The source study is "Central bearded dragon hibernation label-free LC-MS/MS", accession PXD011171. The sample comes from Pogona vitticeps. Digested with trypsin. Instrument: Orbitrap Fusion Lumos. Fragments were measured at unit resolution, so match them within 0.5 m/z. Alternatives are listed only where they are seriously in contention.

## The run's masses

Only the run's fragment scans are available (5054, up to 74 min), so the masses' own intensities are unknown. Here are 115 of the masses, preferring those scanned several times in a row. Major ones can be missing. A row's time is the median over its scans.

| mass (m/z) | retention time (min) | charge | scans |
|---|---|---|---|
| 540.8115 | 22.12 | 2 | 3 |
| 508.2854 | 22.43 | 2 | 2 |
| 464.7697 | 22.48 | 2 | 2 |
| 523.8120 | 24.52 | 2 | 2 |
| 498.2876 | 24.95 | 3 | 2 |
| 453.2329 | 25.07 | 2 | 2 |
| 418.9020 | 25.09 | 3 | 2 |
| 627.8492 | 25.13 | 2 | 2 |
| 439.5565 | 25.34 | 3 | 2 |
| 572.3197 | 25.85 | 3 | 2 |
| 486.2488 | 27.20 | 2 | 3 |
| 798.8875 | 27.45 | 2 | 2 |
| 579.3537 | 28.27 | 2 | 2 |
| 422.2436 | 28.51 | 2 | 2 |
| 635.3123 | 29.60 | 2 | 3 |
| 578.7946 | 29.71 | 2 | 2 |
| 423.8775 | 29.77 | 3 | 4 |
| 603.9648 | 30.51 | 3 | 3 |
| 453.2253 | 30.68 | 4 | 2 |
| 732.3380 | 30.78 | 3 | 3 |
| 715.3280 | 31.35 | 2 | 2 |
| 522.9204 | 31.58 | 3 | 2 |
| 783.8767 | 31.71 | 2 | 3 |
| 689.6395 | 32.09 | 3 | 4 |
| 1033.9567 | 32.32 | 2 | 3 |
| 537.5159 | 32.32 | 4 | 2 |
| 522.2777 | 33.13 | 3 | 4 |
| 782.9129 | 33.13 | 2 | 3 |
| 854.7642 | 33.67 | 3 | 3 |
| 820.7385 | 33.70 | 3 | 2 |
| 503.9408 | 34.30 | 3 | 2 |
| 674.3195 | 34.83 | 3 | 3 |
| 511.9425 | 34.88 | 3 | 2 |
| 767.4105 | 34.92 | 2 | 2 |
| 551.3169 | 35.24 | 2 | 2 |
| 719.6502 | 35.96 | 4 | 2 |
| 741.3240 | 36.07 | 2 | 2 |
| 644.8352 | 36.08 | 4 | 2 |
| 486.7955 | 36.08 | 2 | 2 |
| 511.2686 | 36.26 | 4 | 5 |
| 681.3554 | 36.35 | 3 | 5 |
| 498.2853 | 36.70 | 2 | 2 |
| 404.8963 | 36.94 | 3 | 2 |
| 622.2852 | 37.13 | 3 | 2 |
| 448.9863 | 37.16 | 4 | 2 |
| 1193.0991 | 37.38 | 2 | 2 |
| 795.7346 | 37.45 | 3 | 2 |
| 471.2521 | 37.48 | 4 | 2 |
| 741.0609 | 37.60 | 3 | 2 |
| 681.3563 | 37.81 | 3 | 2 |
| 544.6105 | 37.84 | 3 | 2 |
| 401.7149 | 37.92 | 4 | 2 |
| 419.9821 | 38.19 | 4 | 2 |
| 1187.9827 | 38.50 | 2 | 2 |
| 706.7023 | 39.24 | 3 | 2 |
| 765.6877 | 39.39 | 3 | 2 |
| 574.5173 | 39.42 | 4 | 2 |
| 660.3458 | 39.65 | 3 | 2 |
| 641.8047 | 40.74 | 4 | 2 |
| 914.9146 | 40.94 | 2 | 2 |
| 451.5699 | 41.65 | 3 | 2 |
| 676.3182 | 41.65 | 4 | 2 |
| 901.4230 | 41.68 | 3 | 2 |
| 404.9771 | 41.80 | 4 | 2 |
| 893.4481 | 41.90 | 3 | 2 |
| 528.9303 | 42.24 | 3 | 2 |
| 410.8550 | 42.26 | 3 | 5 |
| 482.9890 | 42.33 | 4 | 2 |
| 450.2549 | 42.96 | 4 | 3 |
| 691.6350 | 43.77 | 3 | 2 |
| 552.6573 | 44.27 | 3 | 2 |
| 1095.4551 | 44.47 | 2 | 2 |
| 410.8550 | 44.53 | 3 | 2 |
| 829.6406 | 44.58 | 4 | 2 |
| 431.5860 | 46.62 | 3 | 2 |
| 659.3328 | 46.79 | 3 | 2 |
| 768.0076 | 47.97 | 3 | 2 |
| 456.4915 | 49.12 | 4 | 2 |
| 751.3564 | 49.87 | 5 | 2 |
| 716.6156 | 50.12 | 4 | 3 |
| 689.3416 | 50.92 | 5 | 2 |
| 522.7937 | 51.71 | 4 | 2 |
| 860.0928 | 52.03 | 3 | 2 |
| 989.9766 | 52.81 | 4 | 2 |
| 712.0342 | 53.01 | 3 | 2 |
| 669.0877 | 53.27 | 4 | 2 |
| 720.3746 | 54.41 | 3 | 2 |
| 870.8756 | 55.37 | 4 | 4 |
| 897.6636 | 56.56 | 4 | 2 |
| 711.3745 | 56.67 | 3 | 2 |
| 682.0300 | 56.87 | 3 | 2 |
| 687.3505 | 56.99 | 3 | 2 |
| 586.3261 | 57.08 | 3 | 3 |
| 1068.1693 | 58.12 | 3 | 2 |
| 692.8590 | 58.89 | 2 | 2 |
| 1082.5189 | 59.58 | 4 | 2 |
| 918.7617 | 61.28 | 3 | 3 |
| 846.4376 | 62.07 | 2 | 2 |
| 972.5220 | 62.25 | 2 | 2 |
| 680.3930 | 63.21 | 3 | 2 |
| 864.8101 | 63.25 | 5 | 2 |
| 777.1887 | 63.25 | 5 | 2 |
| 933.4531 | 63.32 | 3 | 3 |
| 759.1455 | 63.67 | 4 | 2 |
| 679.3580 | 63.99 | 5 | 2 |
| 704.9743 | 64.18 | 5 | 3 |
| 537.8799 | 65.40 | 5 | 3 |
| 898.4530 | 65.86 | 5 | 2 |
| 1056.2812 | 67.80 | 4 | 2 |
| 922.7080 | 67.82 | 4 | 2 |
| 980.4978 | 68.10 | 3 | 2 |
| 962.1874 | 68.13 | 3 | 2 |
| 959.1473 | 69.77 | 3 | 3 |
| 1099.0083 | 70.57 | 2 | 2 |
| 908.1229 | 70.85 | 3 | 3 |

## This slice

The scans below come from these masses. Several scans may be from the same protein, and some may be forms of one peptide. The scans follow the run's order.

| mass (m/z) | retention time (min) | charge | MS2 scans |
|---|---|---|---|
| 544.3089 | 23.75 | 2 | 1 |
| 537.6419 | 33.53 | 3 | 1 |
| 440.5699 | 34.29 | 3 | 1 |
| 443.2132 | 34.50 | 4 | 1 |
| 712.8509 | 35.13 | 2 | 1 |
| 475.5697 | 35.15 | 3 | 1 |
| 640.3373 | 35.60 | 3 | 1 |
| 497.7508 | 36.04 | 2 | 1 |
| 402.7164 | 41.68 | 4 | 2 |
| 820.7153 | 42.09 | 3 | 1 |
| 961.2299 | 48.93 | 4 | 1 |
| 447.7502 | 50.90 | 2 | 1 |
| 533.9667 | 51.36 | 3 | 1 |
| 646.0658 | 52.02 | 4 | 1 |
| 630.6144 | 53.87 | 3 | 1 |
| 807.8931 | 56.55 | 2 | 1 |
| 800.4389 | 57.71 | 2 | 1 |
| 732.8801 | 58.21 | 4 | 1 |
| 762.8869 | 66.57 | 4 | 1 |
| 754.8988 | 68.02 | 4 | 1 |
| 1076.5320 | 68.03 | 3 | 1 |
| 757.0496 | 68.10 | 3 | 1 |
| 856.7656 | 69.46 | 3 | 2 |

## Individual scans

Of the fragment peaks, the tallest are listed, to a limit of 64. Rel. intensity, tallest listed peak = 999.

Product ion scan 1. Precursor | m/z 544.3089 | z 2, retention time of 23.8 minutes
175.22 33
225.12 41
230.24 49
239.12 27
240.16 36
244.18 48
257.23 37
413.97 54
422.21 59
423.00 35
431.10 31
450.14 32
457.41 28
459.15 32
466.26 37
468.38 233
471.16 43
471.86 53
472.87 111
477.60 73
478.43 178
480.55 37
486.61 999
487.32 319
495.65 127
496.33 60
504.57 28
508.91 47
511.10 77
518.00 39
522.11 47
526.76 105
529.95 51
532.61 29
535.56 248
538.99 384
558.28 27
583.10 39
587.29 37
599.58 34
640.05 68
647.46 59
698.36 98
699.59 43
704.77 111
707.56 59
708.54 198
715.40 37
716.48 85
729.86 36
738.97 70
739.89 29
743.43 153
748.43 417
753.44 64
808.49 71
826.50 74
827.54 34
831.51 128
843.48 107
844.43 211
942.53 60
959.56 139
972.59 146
Putative peptide: KQETAGKTKP, high, 99%
Peak annotations: b2-H2O = 239.12; b2-NH3 = 240.16; y2 = 244.18; b2 = 257.23; b4 = 487.32; p-H2O^2 = 535.56; b5 = 558.28; a7 = 715.40; b7 = 743.43; b8-H2O = 826.50; y8 = 831.51; b8 = 844.43; y9-NH3 = 942.53; y9 = 959.56; b9 = 972.59

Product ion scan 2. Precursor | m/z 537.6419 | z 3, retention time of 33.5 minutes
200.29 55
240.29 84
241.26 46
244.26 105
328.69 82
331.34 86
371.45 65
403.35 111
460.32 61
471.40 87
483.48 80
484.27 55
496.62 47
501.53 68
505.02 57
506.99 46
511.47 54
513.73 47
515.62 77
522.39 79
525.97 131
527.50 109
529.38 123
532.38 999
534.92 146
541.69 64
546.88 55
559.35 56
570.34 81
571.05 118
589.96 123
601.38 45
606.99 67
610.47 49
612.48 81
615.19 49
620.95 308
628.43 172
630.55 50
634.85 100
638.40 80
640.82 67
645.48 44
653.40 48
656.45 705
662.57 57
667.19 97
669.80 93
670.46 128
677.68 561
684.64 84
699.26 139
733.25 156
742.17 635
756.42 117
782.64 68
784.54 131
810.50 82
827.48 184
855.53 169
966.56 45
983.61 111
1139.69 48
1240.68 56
Putative peptide: KEITGVQAKPVESPK, high, 99%
Peak annotations: b2-H2O = 240.29; y2 = 244.26; y6^2 or y9^3 = 328.69; y3 = 331.34; y4 = 460.32; b5 = 529.38; y5 = 559.35; y11^2 = 570.34; b6-H2O = 610.47; y12^2 = 620.95; b6 = 628.43; y6-H2O = 638.40; b12^2 = 640.82; y6 = 656.45; y13^2 = 677.68; b13^2 = 684.64; b14^2 or y14-H2O^2 = 733.25; y14^2 = 742.17; b7 = 756.42; y7 = 784.54; b8-NH3 = 810.50; b8 = 827.48; y8 = 855.53; y9-NH3 = 966.56; y9 = 983.61; y11 = 1139.69; y12 = 1240.68

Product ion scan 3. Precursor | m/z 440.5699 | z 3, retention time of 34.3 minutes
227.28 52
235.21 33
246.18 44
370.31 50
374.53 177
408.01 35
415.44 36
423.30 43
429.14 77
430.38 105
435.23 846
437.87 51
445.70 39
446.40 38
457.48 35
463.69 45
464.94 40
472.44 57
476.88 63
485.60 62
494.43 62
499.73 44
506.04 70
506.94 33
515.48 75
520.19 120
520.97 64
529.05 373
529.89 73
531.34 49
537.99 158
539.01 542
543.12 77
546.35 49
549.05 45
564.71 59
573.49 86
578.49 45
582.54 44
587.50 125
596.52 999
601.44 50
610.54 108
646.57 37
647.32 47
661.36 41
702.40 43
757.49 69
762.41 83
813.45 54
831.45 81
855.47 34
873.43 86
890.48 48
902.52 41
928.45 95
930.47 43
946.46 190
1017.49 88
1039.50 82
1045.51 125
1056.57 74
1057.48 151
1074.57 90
Putative peptide: KDYRPETPSVK, high, 99%
Peak annotations: y2 = 246.18; y4 = 430.38; b7^2 = 445.70; y8^2 = 457.48; b8^2 = 494.43; b9-H2O^2 = 529.05; y5 = 531.34; b9^2 = 537.99; y9^2 = 539.01; b4-NH3 = 546.35; b10^2 or y10-H2O^2 = 587.50; y10^2 = 596.52; y7 = 757.49; b7-NH3 = 873.43; b7 = 890.48; b9-NH3 = 1057.48; b9 = 1074.57

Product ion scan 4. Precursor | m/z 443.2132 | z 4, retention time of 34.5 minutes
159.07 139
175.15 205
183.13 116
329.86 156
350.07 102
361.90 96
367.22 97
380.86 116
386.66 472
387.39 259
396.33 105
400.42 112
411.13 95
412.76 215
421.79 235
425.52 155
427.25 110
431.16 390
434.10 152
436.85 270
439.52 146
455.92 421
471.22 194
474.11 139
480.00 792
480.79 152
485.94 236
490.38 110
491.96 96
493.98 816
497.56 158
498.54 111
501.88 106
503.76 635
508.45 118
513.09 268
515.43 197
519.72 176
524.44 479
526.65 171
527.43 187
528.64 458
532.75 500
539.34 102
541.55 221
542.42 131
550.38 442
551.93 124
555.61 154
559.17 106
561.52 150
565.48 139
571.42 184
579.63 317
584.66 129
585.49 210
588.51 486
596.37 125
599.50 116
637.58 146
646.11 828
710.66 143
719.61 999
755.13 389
Putative peptide: SSSAFDQHHELARER, high, 99%
Peak annotations: y1 or b2 = 175.15; b8^2 or y10^3 = 431.16; y7^2 = 455.92; y11^3 or b5 = 480.00; y12^3 = 503.76; y8^2 = 524.44; y13^3 or b14^3 = 532.75; y9^2 = 588.51; y10^2 = 646.11; y11^2 = 719.61; y12^2 = 755.13

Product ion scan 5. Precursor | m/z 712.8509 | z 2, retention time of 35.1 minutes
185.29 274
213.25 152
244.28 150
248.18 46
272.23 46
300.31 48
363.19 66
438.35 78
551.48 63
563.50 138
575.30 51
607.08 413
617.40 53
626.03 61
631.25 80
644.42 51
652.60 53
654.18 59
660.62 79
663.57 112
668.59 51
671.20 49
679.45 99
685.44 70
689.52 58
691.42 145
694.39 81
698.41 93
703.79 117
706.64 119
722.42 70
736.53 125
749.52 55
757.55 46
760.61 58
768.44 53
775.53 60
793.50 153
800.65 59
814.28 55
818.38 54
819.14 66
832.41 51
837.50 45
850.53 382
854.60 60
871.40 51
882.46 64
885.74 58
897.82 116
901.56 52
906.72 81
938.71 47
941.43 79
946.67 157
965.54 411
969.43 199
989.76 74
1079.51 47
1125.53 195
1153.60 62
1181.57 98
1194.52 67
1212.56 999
Putative peptide: VISC(+57.02)DGGGGALGHPK, high, 99%
Peak annotations: a2 = 185.29; b2 = 213.25; y2 = 244.28; a3 = 272.23; b3 = 300.31; y3-H2O = 363.19; y4 = 438.35; y5 = 551.48; y12^2 = 563.50; b5 = 575.30; y13^2 = 607.08; y14^2 = 663.57; y7 = 679.45; p-H2O^2 = 703.79; y8 = 736.53; y9 = 793.50; y10 = 850.53; y11 = 965.54; b11-H2O = 969.43; y12 = 1125.53; a13 = 1153.60; b13 = 1181.57; y13-H2O = 1194.52; y13 = 1212.56

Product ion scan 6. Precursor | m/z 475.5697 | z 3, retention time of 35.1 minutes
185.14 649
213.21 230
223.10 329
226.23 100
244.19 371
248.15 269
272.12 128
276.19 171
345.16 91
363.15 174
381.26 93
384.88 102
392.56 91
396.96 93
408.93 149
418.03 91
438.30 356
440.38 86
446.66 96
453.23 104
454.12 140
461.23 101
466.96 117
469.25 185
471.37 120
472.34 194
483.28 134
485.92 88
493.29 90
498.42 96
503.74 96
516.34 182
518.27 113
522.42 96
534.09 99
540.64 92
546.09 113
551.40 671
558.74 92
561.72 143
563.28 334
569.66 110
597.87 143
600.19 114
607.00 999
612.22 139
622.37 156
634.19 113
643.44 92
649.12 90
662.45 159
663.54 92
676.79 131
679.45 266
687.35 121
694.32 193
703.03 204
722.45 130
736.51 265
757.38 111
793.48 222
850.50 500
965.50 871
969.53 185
The same neutral mass as scan 5, in a different charge state and at about the same time. The peaks in common include scan 5's y5, y7, y8, y9, y10, y11, y12^2 and y13^2.
Putative peptide: VISC(+57.02)DGGGGALGHPK, high, 99%
Peak annotations: a2 = 185.14; b2 = 213.21; y2-H2O = 226.23; y2 = 244.19; y5^2 = 276.19; b7^2 = 345.16; y3 = 381.26; y4 = 438.30; y11^2 = 483.28; y5 = 551.40; y12^2 = 563.28; y13^2 = 607.00; y6 = 622.37; y7 = 679.45; y8 = 736.51; y9 = 793.48; y10 = 850.50; y11 = 965.50; b11-H2O = 969.53

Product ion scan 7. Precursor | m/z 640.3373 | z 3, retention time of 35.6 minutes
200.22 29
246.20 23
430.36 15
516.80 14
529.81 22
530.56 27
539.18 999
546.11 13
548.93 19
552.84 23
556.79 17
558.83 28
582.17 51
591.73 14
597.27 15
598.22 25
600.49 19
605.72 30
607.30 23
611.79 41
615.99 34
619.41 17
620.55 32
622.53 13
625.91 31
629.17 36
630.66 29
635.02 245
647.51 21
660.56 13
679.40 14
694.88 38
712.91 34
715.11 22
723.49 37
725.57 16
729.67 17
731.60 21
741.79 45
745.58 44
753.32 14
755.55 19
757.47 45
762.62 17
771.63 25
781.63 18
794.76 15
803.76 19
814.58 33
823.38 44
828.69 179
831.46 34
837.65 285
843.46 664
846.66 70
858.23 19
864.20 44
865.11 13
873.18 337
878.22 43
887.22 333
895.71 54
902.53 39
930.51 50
Against scan 3, the neutral mass is about 599.30 Da heavier. The peaks in common include that scan's y2, y7 and y9^2. Shifted by that mass, divided by the ion's charge: that scan's b7^2 to 745.58 (b12^2 here).
Putative peptide: NISERKDYRPETPSVK, high, 99%
Peak annotations: a2 = 200.22; y2 = 246.20; y9^2 = 539.18; b11^2 = 694.88; b12^2 = 745.58; y7 = 757.47; b14-H2O^2 = 828.69; b14^2 or y14-H2O^2 = 837.65; b7 = 843.46; y14^2 = 846.66; b15^2 = 887.22

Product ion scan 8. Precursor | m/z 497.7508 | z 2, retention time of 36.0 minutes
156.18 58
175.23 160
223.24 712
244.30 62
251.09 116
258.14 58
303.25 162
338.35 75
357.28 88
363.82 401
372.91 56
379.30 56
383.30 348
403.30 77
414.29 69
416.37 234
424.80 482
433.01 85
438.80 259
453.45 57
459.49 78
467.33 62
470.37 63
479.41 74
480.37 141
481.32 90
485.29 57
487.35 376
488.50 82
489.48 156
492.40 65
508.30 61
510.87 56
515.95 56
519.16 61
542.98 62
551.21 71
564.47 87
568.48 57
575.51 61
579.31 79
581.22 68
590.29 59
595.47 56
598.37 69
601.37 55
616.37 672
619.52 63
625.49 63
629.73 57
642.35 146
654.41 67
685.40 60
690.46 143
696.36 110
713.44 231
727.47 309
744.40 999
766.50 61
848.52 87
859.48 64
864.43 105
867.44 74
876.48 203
Putative peptide: SYQEAIQR, high, 99%
Peak annotations: y1 = 175.23; a2 = 223.24; y4^2 = 244.30; b2 = 251.09; y2 = 303.25; b3 = 379.30; y3 = 416.37; y4-NH3 = 470.37; y4 = 487.35; y4+i = 488.50; b4 = 508.30; b5 = 579.31; y5-H2O = 598.37; y5 = 616.37; y6 = 744.40

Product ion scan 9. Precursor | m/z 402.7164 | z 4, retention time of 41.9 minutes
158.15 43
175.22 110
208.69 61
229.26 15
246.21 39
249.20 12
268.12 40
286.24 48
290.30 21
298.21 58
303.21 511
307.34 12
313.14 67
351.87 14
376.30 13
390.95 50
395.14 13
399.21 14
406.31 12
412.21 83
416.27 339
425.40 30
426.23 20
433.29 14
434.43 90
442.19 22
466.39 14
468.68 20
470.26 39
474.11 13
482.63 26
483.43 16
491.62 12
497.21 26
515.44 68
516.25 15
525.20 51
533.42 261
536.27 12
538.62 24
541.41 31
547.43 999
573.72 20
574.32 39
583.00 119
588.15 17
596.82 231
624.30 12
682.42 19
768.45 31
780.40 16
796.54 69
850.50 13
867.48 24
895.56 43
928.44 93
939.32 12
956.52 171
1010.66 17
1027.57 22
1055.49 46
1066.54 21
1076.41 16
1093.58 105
Putative peptide: HC(+57.02)NLVRSPEVLGAR, high, 99%
Peak annotations: y1-NH3 = 158.15; y1 = 175.22; y4^2 = 208.69; y2 = 246.21; y3-NH3 = 286.24; b2 = 298.21; y3 = 303.21; b6^2 = 390.95; b3 = 412.21; y4 = 416.27; b7-H2O^2 = 425.40; b7^2 = 434.43; y5 = 515.44; y5+i = 516.25; b4 = 525.20; y10-H2O^2 = 533.42; b9^2 = 547.43; b10^2 = 596.82; b7 = 867.48; b9 = 1093.58

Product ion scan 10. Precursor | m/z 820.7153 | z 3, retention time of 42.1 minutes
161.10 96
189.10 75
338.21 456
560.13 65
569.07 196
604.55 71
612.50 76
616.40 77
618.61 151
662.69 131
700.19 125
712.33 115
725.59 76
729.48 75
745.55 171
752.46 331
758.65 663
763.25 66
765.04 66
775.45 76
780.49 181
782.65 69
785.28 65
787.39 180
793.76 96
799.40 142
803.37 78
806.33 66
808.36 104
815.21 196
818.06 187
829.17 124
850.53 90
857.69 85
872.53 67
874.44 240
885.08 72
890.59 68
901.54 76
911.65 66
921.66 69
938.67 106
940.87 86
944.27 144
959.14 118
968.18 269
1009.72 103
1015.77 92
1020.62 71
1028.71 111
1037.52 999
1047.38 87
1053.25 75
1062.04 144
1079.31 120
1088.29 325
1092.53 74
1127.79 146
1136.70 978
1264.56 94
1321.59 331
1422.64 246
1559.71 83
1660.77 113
Putative peptide: TSPTGEKVTHTGQVYEEYDYR, high, 99%
Peak annotations: a2 = 161.10; b2 = 189.10; y2 = 338.21; y8^2 = 569.07; y4 = 616.40; b13^2 = 662.69; y5 = 745.55; y12^2 = 780.49; y20^3 = 787.39; b15^2 = 793.76; y6 = 874.44; b9 = 901.54; b10-H2O = 1020.62; y17-H2O^2 = 1028.71; y7 = 1037.52; b19-H2O^2 = 1053.25; b19^2 = 1062.04; y18-H2O^2 = 1079.31; y18^2 = 1088.29; y19-H2O^2 = 1127.79; y19^2 or y8 = 1136.70; y9 = 1264.56; y10 = 1321.59; y11 = 1422.64; y12 = 1559.71; y13 = 1660.77

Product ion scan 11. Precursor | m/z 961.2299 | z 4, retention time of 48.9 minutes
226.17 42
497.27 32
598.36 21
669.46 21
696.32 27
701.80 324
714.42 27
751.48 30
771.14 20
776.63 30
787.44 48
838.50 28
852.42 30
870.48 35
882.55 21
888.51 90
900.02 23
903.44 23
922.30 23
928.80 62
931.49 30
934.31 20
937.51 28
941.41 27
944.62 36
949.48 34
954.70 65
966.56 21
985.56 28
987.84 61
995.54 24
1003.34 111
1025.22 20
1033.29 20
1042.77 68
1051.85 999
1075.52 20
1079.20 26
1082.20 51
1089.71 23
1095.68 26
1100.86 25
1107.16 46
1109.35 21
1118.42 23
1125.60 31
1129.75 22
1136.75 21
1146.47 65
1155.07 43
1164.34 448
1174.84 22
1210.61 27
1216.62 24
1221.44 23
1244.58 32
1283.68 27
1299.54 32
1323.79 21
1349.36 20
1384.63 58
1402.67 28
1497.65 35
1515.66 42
Putative peptide: SSPAC(+57.02)GQVTPC(+57.02)VGTIPQPPGPTQQLSTEQSPHTLRK, fairly high, 90%
Peak annotations: y19^3 = 701.80; y6 = 751.48; b8 = 787.44; y7 = 838.50; b9-H2O = 870.48; b9 = 888.51; y8 = 966.56; b10 = 985.56; y18^2 = 1003.34; y19^2 = 1051.85; y21^2 = 1164.34; b12 = 1244.58; b26^2 = 1323.79; y25^2 = 1349.36; b14-H2O = 1384.63; b14 = 1402.67; b15-H2O = 1497.65; b15 = 1515.66

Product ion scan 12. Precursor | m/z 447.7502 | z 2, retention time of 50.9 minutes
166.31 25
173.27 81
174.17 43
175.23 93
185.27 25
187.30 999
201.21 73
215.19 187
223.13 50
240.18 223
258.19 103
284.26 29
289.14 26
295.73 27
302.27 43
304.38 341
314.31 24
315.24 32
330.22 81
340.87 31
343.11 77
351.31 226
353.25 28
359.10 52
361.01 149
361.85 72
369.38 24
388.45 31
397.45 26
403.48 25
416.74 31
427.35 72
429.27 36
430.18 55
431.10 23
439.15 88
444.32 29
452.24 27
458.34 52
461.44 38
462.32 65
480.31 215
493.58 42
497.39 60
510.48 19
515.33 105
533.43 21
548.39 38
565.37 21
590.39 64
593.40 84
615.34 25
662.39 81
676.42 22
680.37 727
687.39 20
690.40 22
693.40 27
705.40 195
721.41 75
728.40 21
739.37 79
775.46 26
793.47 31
Putative peptide: TLSIEKGF, high, 99%
Peak annotations: a2 = 187.30; b2 = 215.19; y2 = 223.13; b3-H2O = 284.26; b3 = 302.27; y3 = 351.31; y4-H2O = 462.32; y4 = 480.31; y5 = 593.40; y6-H2O = 662.39; y6 = 680.37; y7-H2O = 775.46; y7 = 793.47

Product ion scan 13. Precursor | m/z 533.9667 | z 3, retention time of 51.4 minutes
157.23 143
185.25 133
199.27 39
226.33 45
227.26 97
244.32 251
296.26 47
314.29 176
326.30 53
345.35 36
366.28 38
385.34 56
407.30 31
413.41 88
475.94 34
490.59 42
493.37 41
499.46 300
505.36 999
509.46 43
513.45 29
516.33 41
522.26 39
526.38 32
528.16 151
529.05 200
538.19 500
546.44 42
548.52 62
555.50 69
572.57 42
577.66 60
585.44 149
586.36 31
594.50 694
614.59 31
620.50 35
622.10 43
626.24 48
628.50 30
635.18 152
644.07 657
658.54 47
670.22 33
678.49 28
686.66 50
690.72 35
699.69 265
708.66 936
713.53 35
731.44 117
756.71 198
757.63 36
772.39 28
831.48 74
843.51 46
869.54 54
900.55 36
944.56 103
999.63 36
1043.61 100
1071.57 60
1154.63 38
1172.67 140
Putative peptide: SPEVLGARGFGIATPK, high, 99%
Peak annotations: a2 = 157.23; b2 = 185.25; y2-H2O = 226.33; y2-NH3 = 227.26; y2 = 244.32; b3-H2O = 296.26; b3 = 314.29; y3 = 345.35; a4 = 385.34; b4 = 413.41; y15^3 = 505.36; y10^2 = 509.46; b5 = 526.38; y11-H2O^2 = 529.05; y11^2 = 538.19; y12-H2O^2 = 585.44; y12^2 = 594.50; b13^2 = 628.50; y13-H2O^2 = 635.18; y13^2 = 644.07; y14-H2O^2 = 699.69; y14^2 = 708.66; b11 = 1071.57

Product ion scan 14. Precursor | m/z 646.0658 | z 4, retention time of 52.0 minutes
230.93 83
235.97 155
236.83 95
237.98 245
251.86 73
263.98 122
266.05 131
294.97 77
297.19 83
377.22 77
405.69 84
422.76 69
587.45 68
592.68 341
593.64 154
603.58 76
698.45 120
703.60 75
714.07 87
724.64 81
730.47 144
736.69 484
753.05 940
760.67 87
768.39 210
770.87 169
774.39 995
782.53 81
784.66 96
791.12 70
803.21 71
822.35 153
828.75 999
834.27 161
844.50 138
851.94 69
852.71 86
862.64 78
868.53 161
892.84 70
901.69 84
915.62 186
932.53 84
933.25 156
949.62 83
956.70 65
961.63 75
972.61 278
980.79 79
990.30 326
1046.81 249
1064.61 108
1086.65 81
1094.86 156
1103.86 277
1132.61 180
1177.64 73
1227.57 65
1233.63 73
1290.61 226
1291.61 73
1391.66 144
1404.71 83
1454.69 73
Putative peptide: VYINLDKDTKTGTC(+57.02)GYC(+57.02)GLQFK, high, 99%
Peak annotations: y5 = 592.68; y5+i = 593.64; b5 = 603.58; y18^3 = 698.45; y13^2 = 760.67; b15^2 = 834.27; y15^2 = 868.53; y7 or b16^2 = 915.62; y16^2 = 932.53; b8 = 961.63; y8 = 972.61; y17^2 = 990.30; y18^2 = 1046.81; y19-H2O^2 = 1094.86; y19^2 = 1103.86; y9 = 1132.61; y10 = 1233.63; y11 = 1290.61; y12 = 1391.66

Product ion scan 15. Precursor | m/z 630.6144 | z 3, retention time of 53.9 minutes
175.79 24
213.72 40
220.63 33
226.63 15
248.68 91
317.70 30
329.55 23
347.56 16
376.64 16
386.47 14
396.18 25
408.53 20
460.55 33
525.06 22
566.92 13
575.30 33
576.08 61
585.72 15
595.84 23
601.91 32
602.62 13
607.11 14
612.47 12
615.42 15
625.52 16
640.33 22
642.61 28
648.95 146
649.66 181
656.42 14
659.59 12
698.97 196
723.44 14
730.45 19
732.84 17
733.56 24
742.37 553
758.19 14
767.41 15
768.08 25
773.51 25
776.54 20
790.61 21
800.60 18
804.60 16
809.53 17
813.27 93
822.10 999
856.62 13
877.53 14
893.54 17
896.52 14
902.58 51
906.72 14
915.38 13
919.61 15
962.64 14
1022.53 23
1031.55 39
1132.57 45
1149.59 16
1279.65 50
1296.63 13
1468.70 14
Putative peptide: SC(+57.02)C(+57.02)SVFTEEMSQRLR, high, 99%
Peak annotations: y8^2 = 525.06; y9^2 = 575.30; y14^3 = 601.91; y10^2 = 648.95; y12^2 = 742.37; y6-NH3 = 773.51; y6 = 790.61; y13-H2O^2 or y13-NH3^2 = 813.27; y13^2 = 822.10; y8-NH3 = 1031.55; y9-NH3 = 1132.57; y9 = 1149.59; y10-NH3 = 1279.65

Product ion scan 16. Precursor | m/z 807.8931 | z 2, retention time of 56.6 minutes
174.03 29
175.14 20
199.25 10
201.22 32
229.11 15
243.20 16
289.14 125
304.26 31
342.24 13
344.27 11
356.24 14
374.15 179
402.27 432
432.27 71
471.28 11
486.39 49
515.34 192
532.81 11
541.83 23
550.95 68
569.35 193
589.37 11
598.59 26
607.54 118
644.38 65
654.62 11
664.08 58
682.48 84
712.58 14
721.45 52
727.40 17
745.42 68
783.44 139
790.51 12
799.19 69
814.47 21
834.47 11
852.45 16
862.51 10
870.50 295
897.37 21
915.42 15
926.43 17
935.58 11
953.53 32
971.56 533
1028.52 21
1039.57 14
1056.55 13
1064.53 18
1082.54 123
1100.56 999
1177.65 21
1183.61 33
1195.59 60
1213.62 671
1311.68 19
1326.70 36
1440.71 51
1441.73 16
Putative peptide: (+42.01)-MDIIETSTIHQER, high, 99%
Peak annotations: b1 = 174.03; y1 = 175.14; b2 = 289.14; y2 = 304.26; a3 = 374.15; b3 = 402.27; y3 = 432.27; y8^2 = 486.39; b4 = 515.34; y9-H2O^2 = 541.83; y9^2 = 550.95; y4 = 569.35; y10^2 = 607.54; b5 = 644.38; y11^2 = 664.08; y5 = 682.48; y12^2 = 721.45; b6-H2O = 727.40; b6 = 745.42; y6 = 783.44; b7-H2O = 814.47; y7 = 870.50; b8-H2O = 915.42; y8-H2O = 953.53; y8 = 971.56; b9-H2O = 1028.52; y9-H2O = 1082.54; y9 = 1100.56; b10 = 1183.61; y10-H2O = 1195.59; y10 = 1213.62; b11 = 1311.68; y11 = 1326.70; b12 = 1440.71

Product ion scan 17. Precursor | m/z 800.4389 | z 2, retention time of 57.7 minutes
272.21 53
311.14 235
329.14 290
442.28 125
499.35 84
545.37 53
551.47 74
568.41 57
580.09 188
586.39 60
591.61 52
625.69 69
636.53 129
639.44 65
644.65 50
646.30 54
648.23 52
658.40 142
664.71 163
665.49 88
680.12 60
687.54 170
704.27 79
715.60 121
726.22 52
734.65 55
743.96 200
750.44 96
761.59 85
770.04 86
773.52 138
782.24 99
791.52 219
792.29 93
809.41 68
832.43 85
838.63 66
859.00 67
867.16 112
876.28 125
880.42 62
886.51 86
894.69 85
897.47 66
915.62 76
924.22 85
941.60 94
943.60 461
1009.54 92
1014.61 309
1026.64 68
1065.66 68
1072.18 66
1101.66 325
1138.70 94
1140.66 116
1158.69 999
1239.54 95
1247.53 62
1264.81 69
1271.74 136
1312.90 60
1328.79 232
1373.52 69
Putative peptide: (+42.01)-AGTGLGSAGLDLEKLR, high, 99%
Peak annotations: b3 = 272.21; b4-H2O = 311.14; b4 = 329.14; b5 = 442.28; b6 = 499.35; y4 = 545.37; y10^2 = 551.47; b7-H2O = 568.41; y11^2 = 580.09; b7 = 586.39; y12^2 = 636.53; b8-H2O = 639.44; y5 = 658.40; y14^2 = 715.60; y15^2 = 743.96; y6 = 773.52; p-H2O^2 = 791.52; b10-H2O = 809.41; y7 = 886.51; y8 = 943.60; y9 = 1014.61; y10 = 1101.66; y11-H2O = 1140.66; y11 = 1158.69; y12 = 1271.74; b14 = 1312.90; y13 = 1328.79

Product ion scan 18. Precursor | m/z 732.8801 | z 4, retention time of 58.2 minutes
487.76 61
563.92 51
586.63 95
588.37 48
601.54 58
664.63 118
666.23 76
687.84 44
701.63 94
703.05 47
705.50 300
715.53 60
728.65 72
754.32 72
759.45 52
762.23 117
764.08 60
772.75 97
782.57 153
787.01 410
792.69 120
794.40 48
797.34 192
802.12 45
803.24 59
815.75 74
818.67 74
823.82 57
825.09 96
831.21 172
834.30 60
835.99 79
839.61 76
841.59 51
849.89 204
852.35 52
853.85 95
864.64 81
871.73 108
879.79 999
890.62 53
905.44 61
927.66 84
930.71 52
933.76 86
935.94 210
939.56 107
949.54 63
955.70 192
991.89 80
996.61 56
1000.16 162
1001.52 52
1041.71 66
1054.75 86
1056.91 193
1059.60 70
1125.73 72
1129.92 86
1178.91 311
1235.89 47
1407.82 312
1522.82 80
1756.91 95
Putative peptide: IGNSSNPFLEIPHDPNAAVYKTGFLAR, high, 99%
Peak annotations: y16^3 = 586.63; y6 = 664.63; p-H2O^4 = 728.65; y14^2 = 762.23; y7 = 792.69; b9 = 930.71; y17^2 = 935.94; y26^3 = 939.56; y8 = 955.70; y18^2 = 1000.16; b10-H2O = 1041.71; y9 = 1054.75; y19^2 = 1056.91; b10 = 1059.60; y10 = 1125.73; y21^2 = 1178.91; y22^2 = 1235.89; y13 = 1407.82; y14 = 1522.82; y16 = 1756.91

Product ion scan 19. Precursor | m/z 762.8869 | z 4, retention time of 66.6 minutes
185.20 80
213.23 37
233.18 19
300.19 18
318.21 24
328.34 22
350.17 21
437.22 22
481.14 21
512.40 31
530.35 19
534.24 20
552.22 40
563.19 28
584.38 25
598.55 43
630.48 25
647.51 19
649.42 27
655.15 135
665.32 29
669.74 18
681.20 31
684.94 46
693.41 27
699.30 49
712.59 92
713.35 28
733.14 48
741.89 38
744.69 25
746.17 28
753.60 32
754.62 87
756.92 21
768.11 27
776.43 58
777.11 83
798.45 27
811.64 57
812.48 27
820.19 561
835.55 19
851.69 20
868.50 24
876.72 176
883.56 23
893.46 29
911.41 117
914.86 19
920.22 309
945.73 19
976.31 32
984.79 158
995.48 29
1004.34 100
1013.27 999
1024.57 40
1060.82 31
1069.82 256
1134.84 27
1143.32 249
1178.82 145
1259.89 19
Putative peptide: VLDSDYAFIGESISQDLAVARHC(+57.02)NLVR, high, 99%
Peak annotations: a2 = 185.20; b2 = 213.23; b3 = 328.34; b5 = 530.35; y10^2 = 598.55; y11^2 = 655.15; b6 = 693.41; y12^2 = 712.59; y13^2 = 776.43; y6 = 798.45; y14^2 = 820.19; y15^2 = 876.72; b8-H2O = 893.46; b8 = 911.41; y16^2 = 920.22; y17^2 = 984.79; y18^2 = 1013.27; b9 = 1024.57; y19^2 = 1069.82; y20^2 = 1143.32; y21^2 = 1178.82

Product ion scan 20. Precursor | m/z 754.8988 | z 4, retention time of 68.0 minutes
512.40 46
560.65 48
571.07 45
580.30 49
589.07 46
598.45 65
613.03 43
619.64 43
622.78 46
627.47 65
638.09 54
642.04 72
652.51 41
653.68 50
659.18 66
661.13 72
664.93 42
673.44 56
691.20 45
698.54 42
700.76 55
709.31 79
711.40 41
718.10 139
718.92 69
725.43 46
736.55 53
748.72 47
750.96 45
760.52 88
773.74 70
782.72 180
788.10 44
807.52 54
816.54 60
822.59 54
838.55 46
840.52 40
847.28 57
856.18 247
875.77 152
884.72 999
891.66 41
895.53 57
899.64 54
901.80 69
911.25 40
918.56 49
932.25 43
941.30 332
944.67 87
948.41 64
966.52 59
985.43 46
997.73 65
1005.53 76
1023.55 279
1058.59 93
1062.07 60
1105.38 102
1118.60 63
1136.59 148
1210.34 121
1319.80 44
Putative peptide: GLSGPADPLSAGILGFEDNFNALSLEKKR, high, 99%
Peak annotations: b7-H2O = 580.30; b7 = 598.45; y5 = 673.44; y12^2 = 718.10; y6 = 760.52; y14^2 = 856.18; y15-H2O^2 = 875.77; y15^2 = 884.72; b10 = 895.53; y16^2 = 941.30; y8 = 944.67; b11 = 966.52; y17^2 = 997.73; b12-H2O = 1005.53; b12 = 1023.55; y9 = 1058.59; y20^2 = 1105.38; b13-H2O = 1118.60; b13 = 1136.59; y22^2 = 1210.34; y11 = 1319.80

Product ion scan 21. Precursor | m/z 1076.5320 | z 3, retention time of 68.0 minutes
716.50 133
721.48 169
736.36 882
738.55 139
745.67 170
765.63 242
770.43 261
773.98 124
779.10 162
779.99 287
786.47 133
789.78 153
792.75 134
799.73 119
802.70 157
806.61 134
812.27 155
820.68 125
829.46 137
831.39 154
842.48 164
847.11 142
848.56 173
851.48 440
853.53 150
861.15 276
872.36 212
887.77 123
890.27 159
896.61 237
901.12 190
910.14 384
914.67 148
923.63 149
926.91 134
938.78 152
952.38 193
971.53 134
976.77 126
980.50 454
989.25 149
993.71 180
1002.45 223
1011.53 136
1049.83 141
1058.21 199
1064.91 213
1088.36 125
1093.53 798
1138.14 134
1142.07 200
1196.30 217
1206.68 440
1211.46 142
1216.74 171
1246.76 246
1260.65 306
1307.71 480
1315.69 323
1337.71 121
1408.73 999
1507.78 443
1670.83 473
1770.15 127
Putative peptide: DSDSVRGGGKDWPTVYVTTILEDPYVMAR, fairly high, 90%
Peak annotations: y6 = 736.36; b15-H2O^2 = 770.43; b9 = 831.39; y7 = 851.48; b16^2 = 861.15; y8 = 980.50; b19^2 = 1011.53; y9 = 1093.53; y10 = 1206.68; b23^2 = 1246.76; b12 = 1260.65; y11 = 1307.71; y12 = 1408.73; y13 = 1507.78; y14 = 1670.83

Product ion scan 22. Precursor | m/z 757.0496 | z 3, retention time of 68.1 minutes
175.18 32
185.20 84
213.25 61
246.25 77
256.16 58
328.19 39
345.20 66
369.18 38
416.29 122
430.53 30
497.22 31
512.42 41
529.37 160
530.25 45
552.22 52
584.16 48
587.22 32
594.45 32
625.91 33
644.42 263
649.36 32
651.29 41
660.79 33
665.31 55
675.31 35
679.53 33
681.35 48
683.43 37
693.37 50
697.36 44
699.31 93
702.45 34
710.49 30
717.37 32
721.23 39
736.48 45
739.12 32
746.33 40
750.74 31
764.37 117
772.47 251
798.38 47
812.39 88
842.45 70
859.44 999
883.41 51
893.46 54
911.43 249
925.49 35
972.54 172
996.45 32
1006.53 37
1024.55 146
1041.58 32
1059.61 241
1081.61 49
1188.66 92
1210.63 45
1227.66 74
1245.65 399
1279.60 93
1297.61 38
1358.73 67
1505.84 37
Relative to scan 19, this peptide measures about 779.39 Da lighter. Shared peaks include that scan's b2, b6, b8 and b9.
Putative peptide: VLDSDYAFIGESISQDLAVAR, high, 99%
Peak annotations: y1 = 175.18; a2 = 185.20; b2 = 213.25; y2 = 246.25; y3 = 345.20; y4 = 416.29; y5 = 529.37; y6 = 644.42; b12^2 = 649.36; a6 = 665.31; b6-H2O = 675.31; b6 = 693.37; b7-H2O = 746.33; b7 = 764.37; y7 = 772.47; y8-NH3 = 842.45; y8 = 859.44; a8 = 883.41; b8-H2O = 893.46; b8 = 911.43; y9 = 972.54; b9-H2O = 1006.53; b9 = 1024.55; y10-H2O = 1041.58; y10 = 1059.61; b10 = 1081.61; y11 = 1188.66; b11 = 1210.63; y12-H2O = 1227.66; y12 = 1245.65; b12-H2O = 1279.60; b12 = 1297.61; y13 = 1358.73; y14 = 1505.84

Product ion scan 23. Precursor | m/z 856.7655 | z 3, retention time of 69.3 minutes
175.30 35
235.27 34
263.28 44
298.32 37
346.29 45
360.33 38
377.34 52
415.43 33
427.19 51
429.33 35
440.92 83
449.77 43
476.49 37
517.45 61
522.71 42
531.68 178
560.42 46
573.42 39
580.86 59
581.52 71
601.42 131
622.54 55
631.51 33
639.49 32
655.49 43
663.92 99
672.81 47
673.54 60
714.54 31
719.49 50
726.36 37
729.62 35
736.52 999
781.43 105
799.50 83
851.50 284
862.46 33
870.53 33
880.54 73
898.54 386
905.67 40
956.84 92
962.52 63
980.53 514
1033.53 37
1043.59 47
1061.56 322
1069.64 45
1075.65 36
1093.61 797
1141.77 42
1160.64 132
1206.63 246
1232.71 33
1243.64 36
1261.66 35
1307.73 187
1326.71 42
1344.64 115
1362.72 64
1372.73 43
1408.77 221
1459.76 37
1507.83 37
Relative to scan 21, the neutral mass is about 659.30 Da lighter. Shared peaks include scan 21's y6, y7, y8, y9, y10, y11, y12 and y13. Shifted by that mass, divided by the ion's charge: that scan's b12 to 601.42 (b6 here), b16^2 to 531.68 (b10^2 here).
Putative peptide: GGGKDWPTVYVTTILEDPYVMAR, high, 99%
Peak annotations: y1 = 175.30; y3 = 377.34; b9-H2O^2 = 440.92; b9^2 = 449.77; b10^2 = 531.68; b11^2 = 580.86; b6 = 601.42; b12^2 = 631.51; y5 = 639.49; y6-NH3 = 719.49; y6 = 736.52; b8-H2O = 781.43; b8 = 799.50; y7 = 851.50; a9 = 870.53; b9-H2O = 880.54; b9 = 898.54; b18-H2O^2 = 956.84; y8-H2O = 962.52; y8 = 980.53; b10-H2O = 1043.59; b10 = 1061.56; y9-H2O = 1075.65; y9 = 1093.61; b11 = 1160.64; y10 = 1206.63; b12-H2O = 1243.64; b12 = 1261.66; y11 = 1307.73; b13-H2O = 1344.64; b13 = 1362.72; y12 = 1408.77; y13 = 1507.83

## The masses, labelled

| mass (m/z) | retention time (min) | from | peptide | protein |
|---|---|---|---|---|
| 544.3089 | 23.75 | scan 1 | KQETAGKTKP | Glutamate receptor (A0A6J0V3G7) |
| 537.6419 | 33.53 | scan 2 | KEITGVQAKPVESPK | PALM |
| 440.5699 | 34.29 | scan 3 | KDYRPETPSVK | PSD3 |
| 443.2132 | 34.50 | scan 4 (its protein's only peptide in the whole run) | SSSAFDQHHELARER | BCKDK (rests on one peptide) |
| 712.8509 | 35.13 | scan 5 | VISC(+57.02)DGGGGALGHPK | NDUFS6 |
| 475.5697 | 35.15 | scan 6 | VISC(+57.02)DGGGGALGHPK | NDUFS6 |
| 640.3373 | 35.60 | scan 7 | NISERKDYRPETPSVK | PSD3 |
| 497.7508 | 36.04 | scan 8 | SYQEAIQR | Glutamate receptor (A0A6J0V3G7) |
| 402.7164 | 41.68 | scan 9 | HC(+57.02)NLVRSPEVLGAR | Glutamate receptor (A0A6J0V3G7) |
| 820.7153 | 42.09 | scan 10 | TSPTGEKVTHTGQVYEEYDYR | NDUFS6 |
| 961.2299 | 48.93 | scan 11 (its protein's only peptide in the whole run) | SSPAC(+57.02)GQVTPC(+57.02)VGTIPQPPGPTQQLSTEQSPHTLRK | ARHGAP44 (rests on one peptide) |
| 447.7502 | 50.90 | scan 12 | TLSIEKGF | PFKL |
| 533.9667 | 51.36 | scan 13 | SPEVLGARGFGIATPK | Glutamate receptor (A0A6J0V3G7) |
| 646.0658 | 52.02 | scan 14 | VYINLDKDTKTGTC(+57.02)GYC(+57.02)GLQFK | NDUFS6 |
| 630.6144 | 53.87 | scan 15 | SC(+57.02)C(+57.02)SVFTEEMSQRLR | Glutamate receptor (A0A6J0V3G7) |
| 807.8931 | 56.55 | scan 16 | (+42.01)-MDIIETSTIHQER | PALM |
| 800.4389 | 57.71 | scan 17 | (+42.01)-AGTGLGSAGLDLEKLR | PFKL |
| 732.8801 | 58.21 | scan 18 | IGNSSNPFLEIPHDPNAAVYKTGFLAR | PSD3 |
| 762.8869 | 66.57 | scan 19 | VLDSDYAFIGESISQDLAVARHC(+57.02)NLVR | Glutamate receptor (A0A6J0V3G7) |
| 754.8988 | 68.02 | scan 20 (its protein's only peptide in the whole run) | GLSGPADPLSAGILGFEDNFNALSLEKKR | OCRL (rests on one peptide) |
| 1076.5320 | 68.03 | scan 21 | DSDSVRGGGKDWPTVYVTTILEDPYVMAR | Glutamate receptor (A0A6J0V3G7) |
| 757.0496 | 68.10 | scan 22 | VLDSDYAFIGESISQDLAVAR | Glutamate receptor (A0A6J0V3G7) |
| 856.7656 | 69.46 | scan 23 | GGGKDWPTVYVTTILEDPYVMAR | Glutamate receptor (A0A6J0V3G7) |

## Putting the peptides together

- Scans 1, 8, 9, 13, 15, 19, 21, 22 and 23: 9 peptides of Glutamate receptor (LOC110088229, A0A6J0V3G7). These scans cover residues 36-64, 320-370, 455-469 and 475-484 of its 484 residues.
- Scans 2 and 16: 2 peptides of Paralemmin-1 (PALM, A0A6J0SK35). These scans cover residues 1-13 and 264-278 of its 395 residues.
- Scans 3, 7 and 18: 3 peptides of PH and SEC7 domain-containing protein 3 isoform X1 (PSD3, A0A6J0U8K8). These scans cover residues 733-759 and 994-1009 of its 1013 residues.
- Scans 5, 6, 10 and 14: 3 peptides of NADH dehydrogenase [ubiquinone] iron-sulfur protein 6, mitochondrial (NDUFS6, A0A6J0TWA4). These scans cover residues 40-60 and 92-128 of its 133 residues.
- Scans 12 and 17: 2 peptides of ATP-dependent 6-phosphofructokinase (PFKL, A0A6J0T354). These scans cover residues 2-17 and 780-787 of its 787 residues.